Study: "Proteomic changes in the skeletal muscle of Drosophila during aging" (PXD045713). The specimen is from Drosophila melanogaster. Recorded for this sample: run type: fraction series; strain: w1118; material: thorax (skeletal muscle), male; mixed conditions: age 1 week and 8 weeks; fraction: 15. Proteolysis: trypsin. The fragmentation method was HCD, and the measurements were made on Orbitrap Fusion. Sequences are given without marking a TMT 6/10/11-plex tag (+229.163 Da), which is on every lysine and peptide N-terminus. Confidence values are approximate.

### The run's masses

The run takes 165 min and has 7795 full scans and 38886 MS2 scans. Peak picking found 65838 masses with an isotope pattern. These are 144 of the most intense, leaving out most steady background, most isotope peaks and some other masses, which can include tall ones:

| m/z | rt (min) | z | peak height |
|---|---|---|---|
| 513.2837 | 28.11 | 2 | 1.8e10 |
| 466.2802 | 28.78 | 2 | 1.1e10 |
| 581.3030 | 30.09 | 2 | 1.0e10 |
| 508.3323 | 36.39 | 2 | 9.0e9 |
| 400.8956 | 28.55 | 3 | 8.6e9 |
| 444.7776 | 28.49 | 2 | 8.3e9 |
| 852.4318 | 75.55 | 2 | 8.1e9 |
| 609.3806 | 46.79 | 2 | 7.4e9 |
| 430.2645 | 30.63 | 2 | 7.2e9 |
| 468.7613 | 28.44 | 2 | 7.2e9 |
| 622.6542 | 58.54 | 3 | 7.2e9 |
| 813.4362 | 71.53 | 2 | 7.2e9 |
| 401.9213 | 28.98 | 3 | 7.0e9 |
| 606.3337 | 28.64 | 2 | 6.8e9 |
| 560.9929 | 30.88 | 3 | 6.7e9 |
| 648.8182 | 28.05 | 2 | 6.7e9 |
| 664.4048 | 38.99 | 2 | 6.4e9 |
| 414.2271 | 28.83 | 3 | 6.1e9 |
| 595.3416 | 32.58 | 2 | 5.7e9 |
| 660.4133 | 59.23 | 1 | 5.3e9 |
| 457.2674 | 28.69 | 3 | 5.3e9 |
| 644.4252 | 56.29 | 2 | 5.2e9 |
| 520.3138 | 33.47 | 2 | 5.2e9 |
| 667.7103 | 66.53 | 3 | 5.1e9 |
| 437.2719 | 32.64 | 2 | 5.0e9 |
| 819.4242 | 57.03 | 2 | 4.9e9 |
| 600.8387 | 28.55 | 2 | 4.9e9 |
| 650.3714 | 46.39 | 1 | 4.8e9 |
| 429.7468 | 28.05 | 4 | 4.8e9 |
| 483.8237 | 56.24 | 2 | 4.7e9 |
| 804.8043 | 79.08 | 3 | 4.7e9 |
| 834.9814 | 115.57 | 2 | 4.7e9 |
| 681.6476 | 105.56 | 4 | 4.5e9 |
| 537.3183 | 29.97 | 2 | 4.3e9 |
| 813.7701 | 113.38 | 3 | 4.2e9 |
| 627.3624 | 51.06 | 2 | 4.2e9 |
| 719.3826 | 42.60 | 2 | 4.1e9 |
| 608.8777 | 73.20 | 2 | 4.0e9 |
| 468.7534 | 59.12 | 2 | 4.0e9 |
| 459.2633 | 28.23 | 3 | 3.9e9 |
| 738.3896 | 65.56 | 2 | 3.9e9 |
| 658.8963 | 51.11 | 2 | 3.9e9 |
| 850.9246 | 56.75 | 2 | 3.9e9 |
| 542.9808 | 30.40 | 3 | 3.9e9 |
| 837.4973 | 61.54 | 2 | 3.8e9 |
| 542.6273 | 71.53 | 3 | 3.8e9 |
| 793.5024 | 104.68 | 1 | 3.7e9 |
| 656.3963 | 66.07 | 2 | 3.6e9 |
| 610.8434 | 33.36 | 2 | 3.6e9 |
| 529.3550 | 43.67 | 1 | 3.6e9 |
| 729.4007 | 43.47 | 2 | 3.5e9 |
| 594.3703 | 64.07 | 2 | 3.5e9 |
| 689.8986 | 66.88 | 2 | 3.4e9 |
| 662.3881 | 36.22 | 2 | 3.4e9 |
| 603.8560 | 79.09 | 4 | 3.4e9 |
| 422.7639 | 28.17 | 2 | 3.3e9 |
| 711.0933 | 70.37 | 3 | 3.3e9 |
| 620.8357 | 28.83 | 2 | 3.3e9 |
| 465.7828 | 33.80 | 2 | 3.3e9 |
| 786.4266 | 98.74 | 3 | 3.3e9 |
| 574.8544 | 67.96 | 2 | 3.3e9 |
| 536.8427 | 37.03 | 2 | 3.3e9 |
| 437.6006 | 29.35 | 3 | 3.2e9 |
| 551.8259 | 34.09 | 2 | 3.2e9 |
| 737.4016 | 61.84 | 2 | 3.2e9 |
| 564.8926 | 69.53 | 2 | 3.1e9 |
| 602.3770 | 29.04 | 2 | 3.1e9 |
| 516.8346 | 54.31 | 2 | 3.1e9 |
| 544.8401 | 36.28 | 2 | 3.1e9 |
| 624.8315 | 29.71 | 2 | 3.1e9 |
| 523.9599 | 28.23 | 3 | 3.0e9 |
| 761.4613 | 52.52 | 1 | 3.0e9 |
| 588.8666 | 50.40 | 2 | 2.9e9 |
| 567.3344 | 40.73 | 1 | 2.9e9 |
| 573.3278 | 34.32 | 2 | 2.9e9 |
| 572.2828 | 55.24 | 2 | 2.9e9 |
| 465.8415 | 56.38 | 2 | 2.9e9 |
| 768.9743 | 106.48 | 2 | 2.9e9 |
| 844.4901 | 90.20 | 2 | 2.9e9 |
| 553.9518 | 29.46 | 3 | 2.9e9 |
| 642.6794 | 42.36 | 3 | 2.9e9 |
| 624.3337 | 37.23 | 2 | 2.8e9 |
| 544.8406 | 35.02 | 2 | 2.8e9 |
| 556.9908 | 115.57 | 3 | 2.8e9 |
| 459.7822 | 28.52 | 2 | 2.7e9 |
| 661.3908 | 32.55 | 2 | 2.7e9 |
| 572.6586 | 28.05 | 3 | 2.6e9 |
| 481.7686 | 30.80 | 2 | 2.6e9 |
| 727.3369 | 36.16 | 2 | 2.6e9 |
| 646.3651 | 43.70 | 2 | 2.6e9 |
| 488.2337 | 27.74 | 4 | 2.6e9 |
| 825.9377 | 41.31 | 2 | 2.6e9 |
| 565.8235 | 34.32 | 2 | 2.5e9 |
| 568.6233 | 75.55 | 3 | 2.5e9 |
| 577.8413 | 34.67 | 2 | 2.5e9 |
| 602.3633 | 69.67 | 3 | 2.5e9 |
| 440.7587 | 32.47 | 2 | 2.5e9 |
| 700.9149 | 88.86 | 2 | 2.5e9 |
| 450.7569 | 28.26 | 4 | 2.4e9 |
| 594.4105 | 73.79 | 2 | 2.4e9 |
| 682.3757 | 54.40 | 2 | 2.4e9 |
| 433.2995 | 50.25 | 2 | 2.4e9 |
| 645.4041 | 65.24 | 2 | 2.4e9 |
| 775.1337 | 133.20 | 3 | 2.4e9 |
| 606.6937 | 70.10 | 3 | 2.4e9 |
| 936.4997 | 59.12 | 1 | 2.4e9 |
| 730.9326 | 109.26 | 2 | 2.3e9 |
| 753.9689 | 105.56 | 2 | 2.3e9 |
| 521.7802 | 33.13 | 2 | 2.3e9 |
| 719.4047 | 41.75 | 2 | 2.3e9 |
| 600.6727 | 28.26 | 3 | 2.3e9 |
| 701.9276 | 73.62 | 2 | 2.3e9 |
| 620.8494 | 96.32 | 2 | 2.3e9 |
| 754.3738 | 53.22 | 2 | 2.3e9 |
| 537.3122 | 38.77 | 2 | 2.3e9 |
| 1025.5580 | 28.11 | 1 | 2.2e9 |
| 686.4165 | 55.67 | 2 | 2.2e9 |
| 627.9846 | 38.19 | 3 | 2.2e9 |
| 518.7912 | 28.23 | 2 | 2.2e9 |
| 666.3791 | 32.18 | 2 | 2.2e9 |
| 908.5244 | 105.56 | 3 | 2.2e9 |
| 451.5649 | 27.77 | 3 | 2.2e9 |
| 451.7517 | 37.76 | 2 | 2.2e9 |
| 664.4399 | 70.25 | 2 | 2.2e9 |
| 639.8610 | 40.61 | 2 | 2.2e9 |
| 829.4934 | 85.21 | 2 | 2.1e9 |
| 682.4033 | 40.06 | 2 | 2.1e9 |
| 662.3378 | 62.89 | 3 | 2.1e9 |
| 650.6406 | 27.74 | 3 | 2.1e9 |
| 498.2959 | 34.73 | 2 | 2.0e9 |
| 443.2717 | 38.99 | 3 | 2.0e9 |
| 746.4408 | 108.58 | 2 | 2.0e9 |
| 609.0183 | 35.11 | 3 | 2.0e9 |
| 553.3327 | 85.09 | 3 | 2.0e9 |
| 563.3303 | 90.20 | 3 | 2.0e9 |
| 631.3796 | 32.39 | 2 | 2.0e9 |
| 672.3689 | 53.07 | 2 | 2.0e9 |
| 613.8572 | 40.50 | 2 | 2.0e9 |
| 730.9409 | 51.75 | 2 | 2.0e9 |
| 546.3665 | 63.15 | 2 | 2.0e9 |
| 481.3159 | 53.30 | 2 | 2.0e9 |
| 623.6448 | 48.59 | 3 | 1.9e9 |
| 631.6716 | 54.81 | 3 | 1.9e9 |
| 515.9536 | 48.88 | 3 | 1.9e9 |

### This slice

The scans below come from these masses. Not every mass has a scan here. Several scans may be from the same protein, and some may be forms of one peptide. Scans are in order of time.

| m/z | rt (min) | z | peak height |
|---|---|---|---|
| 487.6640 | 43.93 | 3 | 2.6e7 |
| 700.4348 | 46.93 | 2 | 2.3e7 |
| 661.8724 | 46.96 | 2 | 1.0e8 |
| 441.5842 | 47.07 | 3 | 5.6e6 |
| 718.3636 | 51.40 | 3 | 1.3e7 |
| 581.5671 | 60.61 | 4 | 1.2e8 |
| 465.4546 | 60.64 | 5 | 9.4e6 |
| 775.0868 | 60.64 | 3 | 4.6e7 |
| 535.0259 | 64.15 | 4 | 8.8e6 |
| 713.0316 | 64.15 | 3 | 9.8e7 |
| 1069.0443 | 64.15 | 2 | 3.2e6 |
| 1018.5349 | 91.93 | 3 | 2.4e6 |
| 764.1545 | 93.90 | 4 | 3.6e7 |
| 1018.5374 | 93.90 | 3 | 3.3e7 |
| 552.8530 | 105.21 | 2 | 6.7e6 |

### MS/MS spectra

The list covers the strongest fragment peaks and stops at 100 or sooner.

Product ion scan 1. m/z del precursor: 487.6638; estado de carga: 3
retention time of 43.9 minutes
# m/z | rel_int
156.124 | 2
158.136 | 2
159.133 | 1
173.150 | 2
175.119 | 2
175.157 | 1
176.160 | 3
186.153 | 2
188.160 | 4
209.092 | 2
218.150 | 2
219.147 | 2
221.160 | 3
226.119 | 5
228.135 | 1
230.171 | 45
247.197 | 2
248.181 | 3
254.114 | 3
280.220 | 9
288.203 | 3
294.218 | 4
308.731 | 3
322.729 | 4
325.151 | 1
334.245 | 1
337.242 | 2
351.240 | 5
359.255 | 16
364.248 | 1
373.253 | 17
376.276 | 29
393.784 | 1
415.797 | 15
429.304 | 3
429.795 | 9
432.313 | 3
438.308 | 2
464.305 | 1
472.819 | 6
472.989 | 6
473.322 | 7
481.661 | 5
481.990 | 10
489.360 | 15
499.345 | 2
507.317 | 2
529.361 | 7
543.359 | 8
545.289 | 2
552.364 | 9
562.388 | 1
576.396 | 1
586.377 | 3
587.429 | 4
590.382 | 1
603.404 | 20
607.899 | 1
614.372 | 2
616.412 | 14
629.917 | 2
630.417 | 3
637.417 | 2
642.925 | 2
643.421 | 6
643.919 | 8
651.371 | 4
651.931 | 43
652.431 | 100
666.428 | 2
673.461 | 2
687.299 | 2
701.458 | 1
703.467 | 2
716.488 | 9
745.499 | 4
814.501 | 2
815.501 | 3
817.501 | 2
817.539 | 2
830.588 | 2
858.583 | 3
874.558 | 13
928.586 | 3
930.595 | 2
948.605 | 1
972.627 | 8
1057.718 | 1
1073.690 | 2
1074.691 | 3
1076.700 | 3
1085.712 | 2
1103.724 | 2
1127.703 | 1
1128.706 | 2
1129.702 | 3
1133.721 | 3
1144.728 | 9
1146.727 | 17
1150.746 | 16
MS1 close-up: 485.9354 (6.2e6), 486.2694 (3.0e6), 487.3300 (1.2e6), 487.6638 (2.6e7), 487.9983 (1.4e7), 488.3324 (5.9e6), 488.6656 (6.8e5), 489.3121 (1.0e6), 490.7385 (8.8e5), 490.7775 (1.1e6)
Sequence: KGTLNLK
Conf.: 99%
What each peak is:
230.171	whole tag
294.218	b1^2
322.729	b2^2
364.248	b3-H2O^2
373.253	b3^2
376.276	y1
429.795	b4^2
481.661	p-H2O^3
481.990	p-NH3^3
489.360	y2
543.359	b6^2
586.377	y3-NH3
587.429	b1
603.404	y3
716.488	y4
745.499	b3
817.539	y5
830.588	a4
858.583	b4
874.558	y6
972.627	b5
1057.718	a6
1085.712	b6

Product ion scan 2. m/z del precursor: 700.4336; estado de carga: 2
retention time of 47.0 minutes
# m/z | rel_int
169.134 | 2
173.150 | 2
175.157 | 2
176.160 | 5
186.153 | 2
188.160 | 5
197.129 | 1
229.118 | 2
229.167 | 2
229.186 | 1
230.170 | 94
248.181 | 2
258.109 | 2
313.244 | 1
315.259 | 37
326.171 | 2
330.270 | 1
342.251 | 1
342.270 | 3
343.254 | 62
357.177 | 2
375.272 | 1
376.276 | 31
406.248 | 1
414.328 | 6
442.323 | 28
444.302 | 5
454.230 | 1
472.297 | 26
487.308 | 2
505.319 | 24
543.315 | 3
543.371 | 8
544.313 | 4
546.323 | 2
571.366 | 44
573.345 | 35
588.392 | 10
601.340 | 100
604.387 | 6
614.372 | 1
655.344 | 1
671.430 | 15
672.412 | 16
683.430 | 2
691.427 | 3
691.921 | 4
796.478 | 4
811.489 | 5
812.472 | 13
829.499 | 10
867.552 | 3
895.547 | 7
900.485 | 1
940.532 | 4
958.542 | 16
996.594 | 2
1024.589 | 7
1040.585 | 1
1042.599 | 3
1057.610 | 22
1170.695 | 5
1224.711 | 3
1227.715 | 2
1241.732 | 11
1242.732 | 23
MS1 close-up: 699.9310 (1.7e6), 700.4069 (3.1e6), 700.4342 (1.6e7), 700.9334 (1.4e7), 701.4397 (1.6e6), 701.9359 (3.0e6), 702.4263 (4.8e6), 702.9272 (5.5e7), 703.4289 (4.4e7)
Sequence: IVEQPVEK
Conf.: 99%
What each peak is:
169.134	internal PV-CO
197.129	internal PV
229.118	internal VE
230.170	whole tag
258.109	internal EQ
315.259	a1
326.171	internal PVE
343.254	b1
357.177	internal VEQ
376.276	y1
406.248	y5-H2O^2
414.328	a2
442.323	b2
454.230	internal VEQP
487.308	y2-H2O
505.319	y2
543.371	a3
571.366	b3
604.387	y3
683.430	y4-H2O
691.427	p-H2O^2
691.921	p-NH3^2
796.478	b5
811.489	y5-H2O
812.472	y5-NH3
829.499	y5
867.552	a6
895.547	b6
940.532	y6-H2O
958.542	y6
996.594	a7
1024.589	b7
1040.585	y7-NH3
1057.610	y7

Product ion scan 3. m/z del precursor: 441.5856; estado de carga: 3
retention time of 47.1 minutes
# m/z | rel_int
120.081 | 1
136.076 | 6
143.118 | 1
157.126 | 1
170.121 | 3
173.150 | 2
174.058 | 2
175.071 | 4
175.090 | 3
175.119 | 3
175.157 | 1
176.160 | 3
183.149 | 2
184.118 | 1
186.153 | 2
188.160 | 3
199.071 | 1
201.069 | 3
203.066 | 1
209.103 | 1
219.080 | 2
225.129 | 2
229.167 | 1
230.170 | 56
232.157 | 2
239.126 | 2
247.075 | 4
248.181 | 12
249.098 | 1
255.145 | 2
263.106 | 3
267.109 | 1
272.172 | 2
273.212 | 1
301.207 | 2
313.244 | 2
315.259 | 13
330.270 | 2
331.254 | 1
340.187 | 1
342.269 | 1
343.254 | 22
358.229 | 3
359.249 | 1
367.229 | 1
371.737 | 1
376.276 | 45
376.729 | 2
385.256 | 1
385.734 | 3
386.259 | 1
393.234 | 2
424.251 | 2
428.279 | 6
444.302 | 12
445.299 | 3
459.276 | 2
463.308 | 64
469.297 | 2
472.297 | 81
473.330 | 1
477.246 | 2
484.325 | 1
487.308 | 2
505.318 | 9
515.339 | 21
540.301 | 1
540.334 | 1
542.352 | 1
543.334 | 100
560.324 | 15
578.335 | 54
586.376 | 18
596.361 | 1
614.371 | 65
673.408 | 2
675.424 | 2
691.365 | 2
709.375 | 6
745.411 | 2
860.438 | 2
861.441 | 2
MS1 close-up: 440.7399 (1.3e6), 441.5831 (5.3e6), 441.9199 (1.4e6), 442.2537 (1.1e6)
Sequence: IEAAMDSK
Conf.: 99%
What each peak is:
175.071	internal DS-CO
203.066	internal DS
219.080	internal MD-CO
230.170	whole tag
232.157	y2^2
247.075	internal MD
315.259	a1
343.254	b1
359.249	y1-NH3
376.276	y1
444.302	a2
445.299	y2-H2O
463.308	y2
472.297	b2
515.339	a3
543.334	b3
560.324	y3-H2O
578.335	y3
586.376	a4
596.361	b4-H2O
614.371	b4
691.365	y4-H2O
709.375	y4
745.411	b5
860.438	b6
861.441	b6+i

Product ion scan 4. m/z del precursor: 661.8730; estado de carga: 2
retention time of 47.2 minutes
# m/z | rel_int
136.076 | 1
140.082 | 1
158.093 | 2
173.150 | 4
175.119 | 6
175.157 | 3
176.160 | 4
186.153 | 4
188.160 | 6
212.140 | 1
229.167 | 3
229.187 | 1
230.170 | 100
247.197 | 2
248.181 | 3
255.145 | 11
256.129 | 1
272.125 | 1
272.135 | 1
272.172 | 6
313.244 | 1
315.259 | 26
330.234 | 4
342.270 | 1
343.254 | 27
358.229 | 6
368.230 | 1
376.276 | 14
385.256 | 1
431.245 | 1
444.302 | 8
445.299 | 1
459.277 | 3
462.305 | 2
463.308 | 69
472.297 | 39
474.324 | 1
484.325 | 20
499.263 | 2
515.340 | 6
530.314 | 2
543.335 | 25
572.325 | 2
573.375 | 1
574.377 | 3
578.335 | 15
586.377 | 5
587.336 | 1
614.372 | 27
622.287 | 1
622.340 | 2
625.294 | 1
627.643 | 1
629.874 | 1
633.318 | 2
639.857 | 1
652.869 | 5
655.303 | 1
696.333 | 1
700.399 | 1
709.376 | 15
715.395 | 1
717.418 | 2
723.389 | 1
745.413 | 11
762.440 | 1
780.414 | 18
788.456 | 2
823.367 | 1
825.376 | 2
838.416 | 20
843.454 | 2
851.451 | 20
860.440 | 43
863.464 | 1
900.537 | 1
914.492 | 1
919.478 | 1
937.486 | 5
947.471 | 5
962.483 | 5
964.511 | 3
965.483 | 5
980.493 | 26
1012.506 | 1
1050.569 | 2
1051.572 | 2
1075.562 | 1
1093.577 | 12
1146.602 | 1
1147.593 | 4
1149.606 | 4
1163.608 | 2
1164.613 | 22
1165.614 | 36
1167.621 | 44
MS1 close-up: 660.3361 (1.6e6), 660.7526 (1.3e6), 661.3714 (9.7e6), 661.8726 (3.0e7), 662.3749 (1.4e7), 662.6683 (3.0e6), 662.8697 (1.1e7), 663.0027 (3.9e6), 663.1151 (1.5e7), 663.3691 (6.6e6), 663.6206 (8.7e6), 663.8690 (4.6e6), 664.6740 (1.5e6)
Same neutral mass as scan 3, in a different charge state and at about the same time. The peaks in common include scan 3's b3, b4, b5, b6, y1, y2, y3 and y4.
Sequence: IEAAMDSK
Conf.: 99%
What each peak is:
230.170	whole tag
272.125	internal EAA
315.259	a1
343.254	b1
376.276	y1
444.302	a2
445.299	y2-H2O
463.308	y2
472.297	b2
515.340	a3
543.335	b3
578.335	y3
586.377	a4
614.372	b4
652.869	p-H2O^2
709.376	y4
717.418	a5
745.413	b5
780.414	y5
851.451	y6
860.440	b6
919.478	a7
947.471	b7
962.483	y7-H2O
980.493	y7
Probably co-isolated: QTYTDVLPR (2+, m/z 661.37): y1 175.119, y2 272.172, y3 385.256, b2 459.277, y4 484.325, b3 622.340, y6 700.399, b4 723.389, b5 838.416, y7 863.464, b6 937.486, y8 964.511, b7 1050.569

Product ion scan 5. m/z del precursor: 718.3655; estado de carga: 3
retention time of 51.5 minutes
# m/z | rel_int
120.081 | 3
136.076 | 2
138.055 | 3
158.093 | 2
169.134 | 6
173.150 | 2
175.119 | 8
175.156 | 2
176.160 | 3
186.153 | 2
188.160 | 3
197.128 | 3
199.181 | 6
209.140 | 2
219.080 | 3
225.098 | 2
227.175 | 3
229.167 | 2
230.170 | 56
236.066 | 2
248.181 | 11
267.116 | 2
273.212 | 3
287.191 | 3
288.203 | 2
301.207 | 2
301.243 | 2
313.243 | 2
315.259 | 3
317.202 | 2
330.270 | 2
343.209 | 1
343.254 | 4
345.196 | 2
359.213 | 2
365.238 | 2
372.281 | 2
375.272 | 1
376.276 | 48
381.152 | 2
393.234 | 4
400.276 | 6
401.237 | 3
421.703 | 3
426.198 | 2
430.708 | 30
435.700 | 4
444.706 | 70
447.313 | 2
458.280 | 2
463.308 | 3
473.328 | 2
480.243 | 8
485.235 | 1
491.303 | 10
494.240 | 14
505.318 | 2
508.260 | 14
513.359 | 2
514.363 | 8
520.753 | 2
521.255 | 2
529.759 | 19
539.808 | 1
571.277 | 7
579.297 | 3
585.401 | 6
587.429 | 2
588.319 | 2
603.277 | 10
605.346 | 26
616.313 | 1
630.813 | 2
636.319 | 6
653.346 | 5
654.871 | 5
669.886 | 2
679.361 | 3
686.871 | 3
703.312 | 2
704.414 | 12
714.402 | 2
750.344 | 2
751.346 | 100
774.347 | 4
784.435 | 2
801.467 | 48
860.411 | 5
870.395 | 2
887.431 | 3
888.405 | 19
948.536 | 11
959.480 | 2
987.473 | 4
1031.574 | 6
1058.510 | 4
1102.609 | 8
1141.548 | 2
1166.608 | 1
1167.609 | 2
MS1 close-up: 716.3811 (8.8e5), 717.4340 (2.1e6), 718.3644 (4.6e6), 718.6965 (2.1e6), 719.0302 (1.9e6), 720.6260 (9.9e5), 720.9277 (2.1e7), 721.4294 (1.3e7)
Sequence: YDAGDHVAM(+15.99)FPVNDK
Conf.: 99%
What each peak is:
120.081	immonium F
136.076	immonium Y
169.134	internal PV-CO
197.128	internal PV
219.080	internal AM(+15.99)
230.170	whole tag
365.238	a1
376.276	y1
381.152	internal AGDH
393.234	b1
401.237	y5^2
426.198	internal PVND
435.700	b6-H2O^2
444.706	b6^2
485.235	b7-H2O^2
491.303	y2
494.240	b7^2
508.260	b2
520.753	b8-H2O^2
521.255	b8-H2O^2+i
529.759	b8^2
579.297	b3
588.319	y3-NH3
603.277	b9^2
605.346	y3
636.319	b4
704.414	y4
751.346	b5
784.435	y5-NH3
801.467	y5
860.411	a6
870.395	b6-H2O
888.405	b6
948.536	y6
959.480	a7
987.473	b7
1031.574	y7-CH4SO
1058.510	b8
1102.609	y8-CH4SO
1141.548	b9-CH4SO
1166.608	y8
1167.609	y8+i

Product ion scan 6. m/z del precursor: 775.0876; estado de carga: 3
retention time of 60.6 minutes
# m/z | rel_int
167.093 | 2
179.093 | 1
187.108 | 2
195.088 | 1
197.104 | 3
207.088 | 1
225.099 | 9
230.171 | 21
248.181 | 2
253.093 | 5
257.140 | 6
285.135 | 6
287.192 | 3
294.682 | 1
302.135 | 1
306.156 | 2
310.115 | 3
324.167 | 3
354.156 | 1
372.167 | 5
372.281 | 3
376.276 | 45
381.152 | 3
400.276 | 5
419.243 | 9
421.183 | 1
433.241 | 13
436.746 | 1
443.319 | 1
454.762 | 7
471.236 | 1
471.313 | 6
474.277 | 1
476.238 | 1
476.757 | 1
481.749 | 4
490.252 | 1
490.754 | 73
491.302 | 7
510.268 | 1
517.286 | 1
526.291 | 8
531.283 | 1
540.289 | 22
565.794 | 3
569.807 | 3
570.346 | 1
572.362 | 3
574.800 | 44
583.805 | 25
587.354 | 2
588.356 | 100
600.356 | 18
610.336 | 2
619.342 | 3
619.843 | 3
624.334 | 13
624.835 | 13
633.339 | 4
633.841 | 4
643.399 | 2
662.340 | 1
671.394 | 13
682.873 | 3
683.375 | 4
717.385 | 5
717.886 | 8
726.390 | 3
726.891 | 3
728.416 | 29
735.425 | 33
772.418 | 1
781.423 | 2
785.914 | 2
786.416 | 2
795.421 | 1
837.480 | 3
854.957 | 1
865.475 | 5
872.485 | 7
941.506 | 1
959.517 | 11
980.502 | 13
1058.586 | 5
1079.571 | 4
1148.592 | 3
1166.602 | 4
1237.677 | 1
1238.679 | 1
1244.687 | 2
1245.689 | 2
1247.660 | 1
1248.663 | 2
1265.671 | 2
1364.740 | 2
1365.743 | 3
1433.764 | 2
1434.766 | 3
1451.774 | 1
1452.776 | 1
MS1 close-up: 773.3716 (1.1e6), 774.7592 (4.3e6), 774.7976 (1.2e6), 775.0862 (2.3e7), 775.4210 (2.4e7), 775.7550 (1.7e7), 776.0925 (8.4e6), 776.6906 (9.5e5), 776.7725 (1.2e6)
Sequence: GLAEAGHDVSVVSHFPDK
Conf.: 99%
What each peak is:
167.093	internal GH-CO
187.108	internal VS
195.088	internal GH
197.104	internal SH-CO
207.088	internal SH-H2O
225.099	internal SH
230.171	whole tag
253.093	internal HD
257.140	internal HF-CO
285.135	internal HF
287.192	b1
294.682	y3^2
302.135	internal DVS
306.156	internal VSH-H2O
310.115	internal GHD
324.167	internal VSH
354.156	internal SHF-H2O
372.167	internal SHF
372.281	a2
376.276	y1
381.152	internal AGHD
400.276	b2
433.241	b7^2
436.746	y5^2
443.319	a3
471.236	internal VSHF
471.313	b3
474.277	y2-NH3
481.749	b8-H2O^2
490.754	b8^2
491.302	y2
531.283	b9-H2O^2
540.289	b9^2
570.346	y3-H2O
572.362	a4
574.800	b10-H2O^2
583.805	b10^2
588.356	y3
600.356	b4
624.334	b11-H2O^2
624.835	b11-H2O^2+i
633.339	b11^2
633.841	b11^2+i
643.399	a5
671.394	b5
682.873	b12^2
683.375	b12^2+i
717.385	b13-H2O^2
717.886	b13-H2O^2+i
726.390	b13^2
726.891	b13^2+i
728.416	b6
735.425	y4
785.914	b14-H2O^2
786.416	b14-H2O^2+i
837.480	a7
865.475	b7
872.485	y5
941.506	y6-H2O
959.517	y6
980.502	b8
1058.586	y7
1079.571	b9
1148.592	b10-H2O
1166.602	b10
1237.677	a11
1238.679	a11+i
1244.687	y9
1245.689	y9+i
1247.660	b11-H2O
1248.663	b11-H2O+i
1265.671	b11
1364.740	b12
1365.743	b12+i
1433.764	b13-H2O
1434.766	b13-H2O+i
1451.774	b13
1452.776	b13+i

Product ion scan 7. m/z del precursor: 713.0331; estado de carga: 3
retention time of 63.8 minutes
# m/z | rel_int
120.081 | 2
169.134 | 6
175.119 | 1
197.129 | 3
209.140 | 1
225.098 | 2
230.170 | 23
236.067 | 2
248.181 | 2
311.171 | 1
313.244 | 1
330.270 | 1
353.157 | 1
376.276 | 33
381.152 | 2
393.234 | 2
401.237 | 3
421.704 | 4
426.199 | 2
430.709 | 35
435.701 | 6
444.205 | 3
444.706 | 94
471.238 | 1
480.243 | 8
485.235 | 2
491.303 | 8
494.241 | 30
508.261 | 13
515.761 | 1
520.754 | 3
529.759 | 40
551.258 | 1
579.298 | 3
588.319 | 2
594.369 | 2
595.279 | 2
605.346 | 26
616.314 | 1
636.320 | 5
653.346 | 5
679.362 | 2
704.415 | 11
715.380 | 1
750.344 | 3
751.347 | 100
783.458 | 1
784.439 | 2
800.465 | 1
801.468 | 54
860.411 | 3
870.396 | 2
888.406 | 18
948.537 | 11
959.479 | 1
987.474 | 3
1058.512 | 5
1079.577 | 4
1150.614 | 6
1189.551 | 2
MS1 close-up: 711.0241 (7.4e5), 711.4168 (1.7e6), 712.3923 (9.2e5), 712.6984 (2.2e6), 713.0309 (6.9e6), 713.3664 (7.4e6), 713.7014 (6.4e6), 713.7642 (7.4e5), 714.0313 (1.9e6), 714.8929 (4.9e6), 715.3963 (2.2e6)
Relative to scan 5, the neutral mass is about 16.00 Da lighter. The peaks in common include scan 5's b8^2, y1, y2, y3, y4, y5, y5^2 and y6. Moved by the same mass, divided by the ion's charge: that scan's b9^2 to 595.279, y8 to 1150.614.
Sequence: YDAGDHVAMFPVNDK
Conf.: 99%
What each peak is:
120.081	immonium F
169.134	internal PV-CO
197.129	internal PV
230.170	whole tag
311.171	internal PVN
376.276	y1
381.152	internal AGDH
393.234	b1
401.237	y5^2
426.199	internal PVND
435.701	b6-H2O^2
444.706	b6^2
485.235	b7-H2O^2
491.303	y2
494.241	b7^2
508.261	b2
520.754	b8-H2O^2
529.759	b8^2
579.298	b3
588.319	y3-NH3
595.279	b9^2
605.346	y3
636.320	b4
704.415	y4
751.347	b5
783.458	y5-H2O
784.439	y5-NH3
801.468	y5
860.411	a6
870.396	b6-H2O
888.406	b6
948.537	y6
959.479	a7
987.474	b7
1058.512	b8
1079.577	y7
1150.614	y8
1189.551	b9

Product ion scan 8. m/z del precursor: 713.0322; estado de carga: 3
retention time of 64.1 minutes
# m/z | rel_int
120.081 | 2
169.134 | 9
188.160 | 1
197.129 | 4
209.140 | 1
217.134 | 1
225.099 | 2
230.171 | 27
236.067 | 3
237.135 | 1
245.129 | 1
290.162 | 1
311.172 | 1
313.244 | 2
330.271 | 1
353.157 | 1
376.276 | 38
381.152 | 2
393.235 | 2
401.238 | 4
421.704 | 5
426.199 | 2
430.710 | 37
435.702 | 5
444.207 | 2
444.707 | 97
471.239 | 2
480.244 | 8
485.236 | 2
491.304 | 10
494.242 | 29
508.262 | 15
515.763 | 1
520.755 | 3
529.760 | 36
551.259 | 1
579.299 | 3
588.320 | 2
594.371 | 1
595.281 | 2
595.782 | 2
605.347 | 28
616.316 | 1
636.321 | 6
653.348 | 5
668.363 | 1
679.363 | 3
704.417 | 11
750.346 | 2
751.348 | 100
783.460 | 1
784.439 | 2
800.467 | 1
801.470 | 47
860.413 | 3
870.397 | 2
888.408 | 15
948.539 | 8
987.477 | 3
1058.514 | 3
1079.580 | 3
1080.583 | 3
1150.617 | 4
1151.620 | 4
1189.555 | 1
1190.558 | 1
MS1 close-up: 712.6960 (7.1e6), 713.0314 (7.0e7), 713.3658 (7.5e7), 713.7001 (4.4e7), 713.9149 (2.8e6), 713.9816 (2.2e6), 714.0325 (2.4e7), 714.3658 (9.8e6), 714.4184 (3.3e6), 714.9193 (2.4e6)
Same precursor as scan 7 and at about the same time. Shared peaks include that scan's y2, y3, y4, y5, y5^2, y6, y7 and y8.
Sequence: YDAGDHVAMFPVNDK
Conf.: 99%
What each peak is:
120.081	immonium F
169.134	internal PV-CO
197.129	internal PV
209.140	internal HV-CO
217.134	internal FP-CO
230.171	whole tag
237.135	internal HV
245.129	internal FP
311.172	internal PVN
376.276	y1
381.152	internal AGDH
393.235	b1
401.238	y5^2
426.199	internal PVND
435.702	b6-H2O^2
444.707	b6^2
485.236	b7-H2O^2
491.304	y2
494.242	b7^2
508.262	b2
520.755	b8-H2O^2
529.760	b8^2
579.299	b3
588.320	y3-NH3
595.281	b9^2
595.782	b9^2+i
605.347	y3
636.321	b4
704.417	y4
751.348	b5
783.460	y5-H2O
784.439	y5-NH3
801.470	y5
860.413	a6
870.397	b6-H2O
888.408	b6
948.539	y6
987.477	b7
1058.514	b8
1079.580	y7
1080.583	y7+i
1150.617	y8
1151.620	y8+i
1189.555	b9
1190.558	b9+i

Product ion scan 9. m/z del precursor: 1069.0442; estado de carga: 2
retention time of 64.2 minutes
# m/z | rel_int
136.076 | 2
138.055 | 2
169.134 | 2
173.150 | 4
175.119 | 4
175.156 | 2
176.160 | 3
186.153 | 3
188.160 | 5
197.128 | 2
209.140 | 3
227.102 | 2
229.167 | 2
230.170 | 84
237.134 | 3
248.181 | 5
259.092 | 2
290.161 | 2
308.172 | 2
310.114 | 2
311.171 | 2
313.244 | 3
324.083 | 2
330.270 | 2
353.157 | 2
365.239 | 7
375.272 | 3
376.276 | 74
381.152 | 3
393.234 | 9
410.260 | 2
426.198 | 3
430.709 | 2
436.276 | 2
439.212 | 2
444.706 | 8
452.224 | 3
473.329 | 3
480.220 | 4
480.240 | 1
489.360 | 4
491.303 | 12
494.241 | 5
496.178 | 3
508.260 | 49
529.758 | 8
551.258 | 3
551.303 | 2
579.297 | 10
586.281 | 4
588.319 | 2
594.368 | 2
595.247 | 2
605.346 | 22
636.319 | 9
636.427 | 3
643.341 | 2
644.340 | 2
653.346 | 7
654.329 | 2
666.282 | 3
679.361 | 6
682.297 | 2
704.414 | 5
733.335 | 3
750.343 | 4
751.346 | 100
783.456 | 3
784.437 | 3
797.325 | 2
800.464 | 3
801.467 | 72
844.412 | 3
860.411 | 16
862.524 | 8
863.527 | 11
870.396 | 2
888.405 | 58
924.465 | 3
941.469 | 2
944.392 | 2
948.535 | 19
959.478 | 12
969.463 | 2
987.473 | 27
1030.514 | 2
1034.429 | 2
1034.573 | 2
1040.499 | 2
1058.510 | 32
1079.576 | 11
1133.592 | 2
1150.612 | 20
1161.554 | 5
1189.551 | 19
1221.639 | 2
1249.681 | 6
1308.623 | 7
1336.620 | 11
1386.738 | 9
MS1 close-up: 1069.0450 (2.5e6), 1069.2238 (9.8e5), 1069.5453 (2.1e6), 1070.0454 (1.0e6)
Same neutral mass as scan 8, in a different charge state and at about the same time. Shared peaks include scan 8's y1, y2, y3, y4, y5, y6, y7 and y8.
Sequence: YDAGDHVAMFPVNDK
Conf.: 99%
What each peak is:
136.076	immonium Y
169.134	internal PV-CO
197.128	internal PV
209.140	internal HV-CO
230.170	whole tag
237.134	internal HV
308.172	internal HVA
310.114	internal GDH
311.171	internal PVN
365.239	a1
376.276	y1
381.152	internal AGDH
393.234	b1
426.198	internal PVND
439.212	internal HVAM
491.303	y2
494.241	b7^2
508.260	b2
529.758	b8^2
551.303	a3
579.297	b3
588.319	y3-NH3
605.346	y3
636.319	b4
704.414	y4
733.335	b5-H2O
751.346	b5
783.456	y5-H2O
784.437	y5-NH3
801.467	y5
860.411	a6
870.396	b6-H2O
888.405	b6
948.535	y6
959.478	a7
969.463	b7-H2O
987.473	b7
1030.514	a8
1040.499	b8-H2O
1058.510	b8
1079.576	y7
1133.592	y8-NH3
1150.612	y8
1161.554	a9
1189.551	b9
1249.681	y9
1308.623	a10
1336.620	b10
1386.738	y10

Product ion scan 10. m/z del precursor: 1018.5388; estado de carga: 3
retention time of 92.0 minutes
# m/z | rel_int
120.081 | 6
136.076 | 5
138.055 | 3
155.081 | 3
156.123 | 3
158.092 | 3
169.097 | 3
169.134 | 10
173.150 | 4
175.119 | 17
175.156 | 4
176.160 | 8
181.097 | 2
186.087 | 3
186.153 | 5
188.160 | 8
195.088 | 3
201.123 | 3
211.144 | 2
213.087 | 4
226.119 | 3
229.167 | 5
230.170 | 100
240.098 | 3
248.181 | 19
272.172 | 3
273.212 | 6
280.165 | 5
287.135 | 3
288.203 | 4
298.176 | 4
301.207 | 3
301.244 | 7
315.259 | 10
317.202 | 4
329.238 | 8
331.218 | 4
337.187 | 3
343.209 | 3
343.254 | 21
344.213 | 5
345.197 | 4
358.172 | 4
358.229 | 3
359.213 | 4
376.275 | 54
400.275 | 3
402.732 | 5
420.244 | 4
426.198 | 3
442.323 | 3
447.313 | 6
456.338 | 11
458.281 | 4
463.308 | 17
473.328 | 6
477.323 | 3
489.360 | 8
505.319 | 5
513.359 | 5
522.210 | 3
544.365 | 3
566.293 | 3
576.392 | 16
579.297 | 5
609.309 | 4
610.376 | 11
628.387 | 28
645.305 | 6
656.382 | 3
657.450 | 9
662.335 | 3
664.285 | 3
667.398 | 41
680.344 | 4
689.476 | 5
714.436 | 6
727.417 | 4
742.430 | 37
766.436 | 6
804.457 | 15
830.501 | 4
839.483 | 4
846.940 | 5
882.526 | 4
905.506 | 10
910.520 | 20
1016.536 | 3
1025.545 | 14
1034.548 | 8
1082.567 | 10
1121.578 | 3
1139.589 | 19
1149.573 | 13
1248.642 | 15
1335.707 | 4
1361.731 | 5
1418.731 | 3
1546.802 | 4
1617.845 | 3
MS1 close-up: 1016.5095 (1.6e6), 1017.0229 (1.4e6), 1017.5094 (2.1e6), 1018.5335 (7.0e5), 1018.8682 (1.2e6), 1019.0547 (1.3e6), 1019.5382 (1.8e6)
Sequence: LIGDNPADGGPVTANAIVDETHGFSK
Conf.: 99%
What each peak is:
120.081	immonium F
155.081	internal GP
158.092	internal AN-CO
169.097	internal PA
186.087	internal AN
195.088	internal HG
201.123	internal VT
230.170	whole tag
280.165	internal PVT-H2O
287.135	internal TAN
298.176	internal PVT
315.259	a1
343.254	b1
358.172	internal TANA
376.275	y1
402.732	y5^2
456.338	b2
463.308	y2
513.359	b3
610.376	y3
628.387	b4
667.398	y4
714.436	a5
742.430	b5
804.457	y5
839.483	b6
882.526	a7
905.506	y6
910.520	b7
1016.536	y7-H2O
1025.545	b8
1034.548	y7
1082.567	b9
1121.578	b10-H2O
1139.589	b10
1149.573	y8
1248.642	y9
1335.707	b12
1361.731	y10
1546.802	y12
1617.845	y13

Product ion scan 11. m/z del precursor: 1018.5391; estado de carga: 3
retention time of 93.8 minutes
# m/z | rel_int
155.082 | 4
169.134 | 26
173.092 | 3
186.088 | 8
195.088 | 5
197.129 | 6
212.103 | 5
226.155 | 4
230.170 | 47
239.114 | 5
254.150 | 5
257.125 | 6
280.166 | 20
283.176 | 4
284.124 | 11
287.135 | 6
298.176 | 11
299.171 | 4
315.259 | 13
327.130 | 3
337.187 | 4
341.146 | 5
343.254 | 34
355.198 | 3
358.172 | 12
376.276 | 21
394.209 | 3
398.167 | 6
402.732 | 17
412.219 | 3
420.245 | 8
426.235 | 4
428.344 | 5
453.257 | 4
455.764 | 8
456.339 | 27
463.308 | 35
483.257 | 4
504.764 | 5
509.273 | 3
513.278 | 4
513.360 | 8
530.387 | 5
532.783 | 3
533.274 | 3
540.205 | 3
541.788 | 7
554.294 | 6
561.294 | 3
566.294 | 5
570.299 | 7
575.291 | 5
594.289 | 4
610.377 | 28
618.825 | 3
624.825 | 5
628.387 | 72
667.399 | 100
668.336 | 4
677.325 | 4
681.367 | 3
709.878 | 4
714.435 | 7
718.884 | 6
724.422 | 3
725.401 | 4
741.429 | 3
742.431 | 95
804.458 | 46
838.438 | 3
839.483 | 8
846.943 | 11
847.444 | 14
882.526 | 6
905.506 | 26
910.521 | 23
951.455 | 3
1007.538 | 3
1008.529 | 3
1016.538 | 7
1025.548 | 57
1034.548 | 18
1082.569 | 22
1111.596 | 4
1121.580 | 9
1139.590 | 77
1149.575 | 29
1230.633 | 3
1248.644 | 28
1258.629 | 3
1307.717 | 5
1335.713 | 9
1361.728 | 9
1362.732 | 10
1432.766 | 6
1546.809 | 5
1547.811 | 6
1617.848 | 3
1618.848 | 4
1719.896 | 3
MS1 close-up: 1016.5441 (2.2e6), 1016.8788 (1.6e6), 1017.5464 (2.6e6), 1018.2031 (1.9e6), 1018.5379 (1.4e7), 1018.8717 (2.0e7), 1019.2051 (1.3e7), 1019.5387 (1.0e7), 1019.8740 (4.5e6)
The same precursor as scan 10, but 2 min later. The peaks in common include that scan's y5^2, y6, y7, y8, y9, y10, y12 and y13.
Sequence: LIGDNPADGGPVTANAIVDETHGFSK
Conf.: 99%
What each peak is:
155.082	internal GP
169.134	internal PV-CO
173.092	internal TA
186.088	internal AN
195.088	internal HG
197.129	internal PV
212.103	internal NP
230.170	whole tag
239.114	internal TH
254.150	internal GPV
257.125	internal ANA
280.166	internal PVT-H2O
284.124	internal PAD
287.135	internal TAN
298.176	internal PVT
299.171	internal NAI
315.259	a1
327.130	internal DNP
341.146	internal PADG
343.254	b1
355.198	internal GPVT
358.172	internal TANA
376.276	y1
398.167	internal DNPA
402.732	y5^2
428.344	a2
453.257	y6^2
456.339	b2
463.308	y2
483.257	internal PVTAN
513.360	b3
554.294	internal PVTANA
575.291	y8^2
610.377	y3
624.825	y9^2
628.387	b4
667.399	y4
681.367	y10^2
714.435	a5
724.422	b5-H2O
725.401	b5-NH3
742.431	b5
804.458	y5
839.483	b6
882.526	a7
905.506	y6
910.521	b7
1007.538	b8-H2O
1008.529	b8-NH3
1016.538	y7-H2O
1025.548	b8
1034.548	y7
1082.569	b9
1111.596	a10
1121.580	b10-H2O
1139.590	b10
1149.575	y8
1230.633	y9-H2O
1248.644	y9
1307.717	a12
1335.713	b12
1361.728	y10
1362.732	y10+i
1432.766	y11
1546.809	y12
1547.811	y12+i
1617.848	y13
1618.848	y13+i

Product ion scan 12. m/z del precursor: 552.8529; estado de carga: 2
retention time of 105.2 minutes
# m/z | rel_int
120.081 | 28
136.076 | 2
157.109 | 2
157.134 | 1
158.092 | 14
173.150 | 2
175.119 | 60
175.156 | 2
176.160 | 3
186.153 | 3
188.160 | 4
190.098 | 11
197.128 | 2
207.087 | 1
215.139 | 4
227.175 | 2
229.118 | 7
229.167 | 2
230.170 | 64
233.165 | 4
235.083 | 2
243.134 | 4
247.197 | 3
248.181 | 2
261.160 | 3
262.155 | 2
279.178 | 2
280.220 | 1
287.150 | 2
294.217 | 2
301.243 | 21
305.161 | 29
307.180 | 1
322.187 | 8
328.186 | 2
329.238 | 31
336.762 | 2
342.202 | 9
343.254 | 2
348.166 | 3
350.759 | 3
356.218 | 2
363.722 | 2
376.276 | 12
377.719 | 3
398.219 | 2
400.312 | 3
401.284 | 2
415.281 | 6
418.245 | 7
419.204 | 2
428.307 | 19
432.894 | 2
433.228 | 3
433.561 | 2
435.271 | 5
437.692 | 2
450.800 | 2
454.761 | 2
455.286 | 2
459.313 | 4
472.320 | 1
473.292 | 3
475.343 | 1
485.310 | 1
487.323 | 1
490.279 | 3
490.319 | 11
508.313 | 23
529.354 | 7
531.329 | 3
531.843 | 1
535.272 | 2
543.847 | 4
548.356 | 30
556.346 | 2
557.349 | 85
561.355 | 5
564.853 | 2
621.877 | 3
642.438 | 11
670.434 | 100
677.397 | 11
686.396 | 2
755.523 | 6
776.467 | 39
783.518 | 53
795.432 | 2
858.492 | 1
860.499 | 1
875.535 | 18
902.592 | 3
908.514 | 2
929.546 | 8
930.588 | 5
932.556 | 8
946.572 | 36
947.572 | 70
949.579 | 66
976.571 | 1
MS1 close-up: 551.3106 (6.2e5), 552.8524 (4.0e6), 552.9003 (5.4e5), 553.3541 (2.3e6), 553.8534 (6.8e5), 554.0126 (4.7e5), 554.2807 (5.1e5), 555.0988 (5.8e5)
Sequence: VVELLFR
Conf.: 99%
What each peak is:
120.081	immonium F
157.109	y1-H2O
158.092	y1-NH3
175.119	y1
215.139	internal EL-CO
227.175	internal LL
229.118	internal VE
230.170	whole tag
233.165	internal LF-CO
243.134	internal EL
261.160	internal LF
301.243	a1
305.161	y2-NH3
322.187	y2
329.238	b1
342.202	internal VEL
356.218	internal ELL
400.312	a2
418.245	y3-NH3
428.307	b2
435.271	y3
455.286	internal VELL
529.354	a3
531.329	y4-NH3
543.847	p-H2O^2
548.356	y4
557.349	b3
642.438	a4
670.434	b4
677.397	y5
755.523	a5
776.467	y6
783.518	b5
902.592	a6
930.588	b6

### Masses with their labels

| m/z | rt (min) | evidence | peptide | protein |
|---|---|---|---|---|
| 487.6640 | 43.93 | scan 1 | KGTLNLK | Cpr |
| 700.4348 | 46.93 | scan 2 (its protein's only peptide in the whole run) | IVEQPVEK | Rel (rests on one peptide) |
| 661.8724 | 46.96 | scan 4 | IEAAMDSK | Pp2A-29B |
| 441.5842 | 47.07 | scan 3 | IEAAMDSK | Pp2A-29B |
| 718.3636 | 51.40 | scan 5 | YDAGDHVAM(+15.99)FPVNDK | Cpr |
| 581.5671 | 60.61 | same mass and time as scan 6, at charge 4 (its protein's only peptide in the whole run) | GLAEAGHDVSVVSHFPDK | UDP-glucuronosyltransferase (D6W4K8) (rests on one peptide) |
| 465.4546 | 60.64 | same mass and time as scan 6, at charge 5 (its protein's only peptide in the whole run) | GLAEAGHDVSVVSHFPDK | UDP-glucuronosyltransferase (D6W4K8) (rests on one peptide) |
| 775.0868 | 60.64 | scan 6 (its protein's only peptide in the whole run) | GLAEAGHDVSVVSHFPDK | UDP-glucuronosyltransferase (D6W4K8) (rests on one peptide) |
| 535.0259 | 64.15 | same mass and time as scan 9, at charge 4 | YDAGDHVAMFPVNDK | Cpr |
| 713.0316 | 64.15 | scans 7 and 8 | YDAGDHVAMFPVNDK | Cpr |
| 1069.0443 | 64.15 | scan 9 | YDAGDHVAMFPVNDK | Cpr |
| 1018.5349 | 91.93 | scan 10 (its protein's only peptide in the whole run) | LIGDNPADGGPVTANAIVDETHGFSK | CalpA (rests on one peptide) |
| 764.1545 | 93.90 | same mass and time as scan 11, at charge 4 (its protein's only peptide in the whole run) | LIGDNPADGGPVTANAIVDETHGFSK | CalpA (rests on one peptide) |
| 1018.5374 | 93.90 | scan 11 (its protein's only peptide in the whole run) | LIGDNPADGGPVTANAIVDETHGFSK | CalpA (rests on one peptide) |
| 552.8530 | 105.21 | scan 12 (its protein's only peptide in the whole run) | VVELLFR | mask (rests on one peptide) |

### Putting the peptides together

- Scans 1, 5, 7, 8 and 9: 2 peptides of NADPH--cytochrome P450 reductase (Cpr, Q27597). These scans cover residues 318-332 and 587-593 of its 679 residues.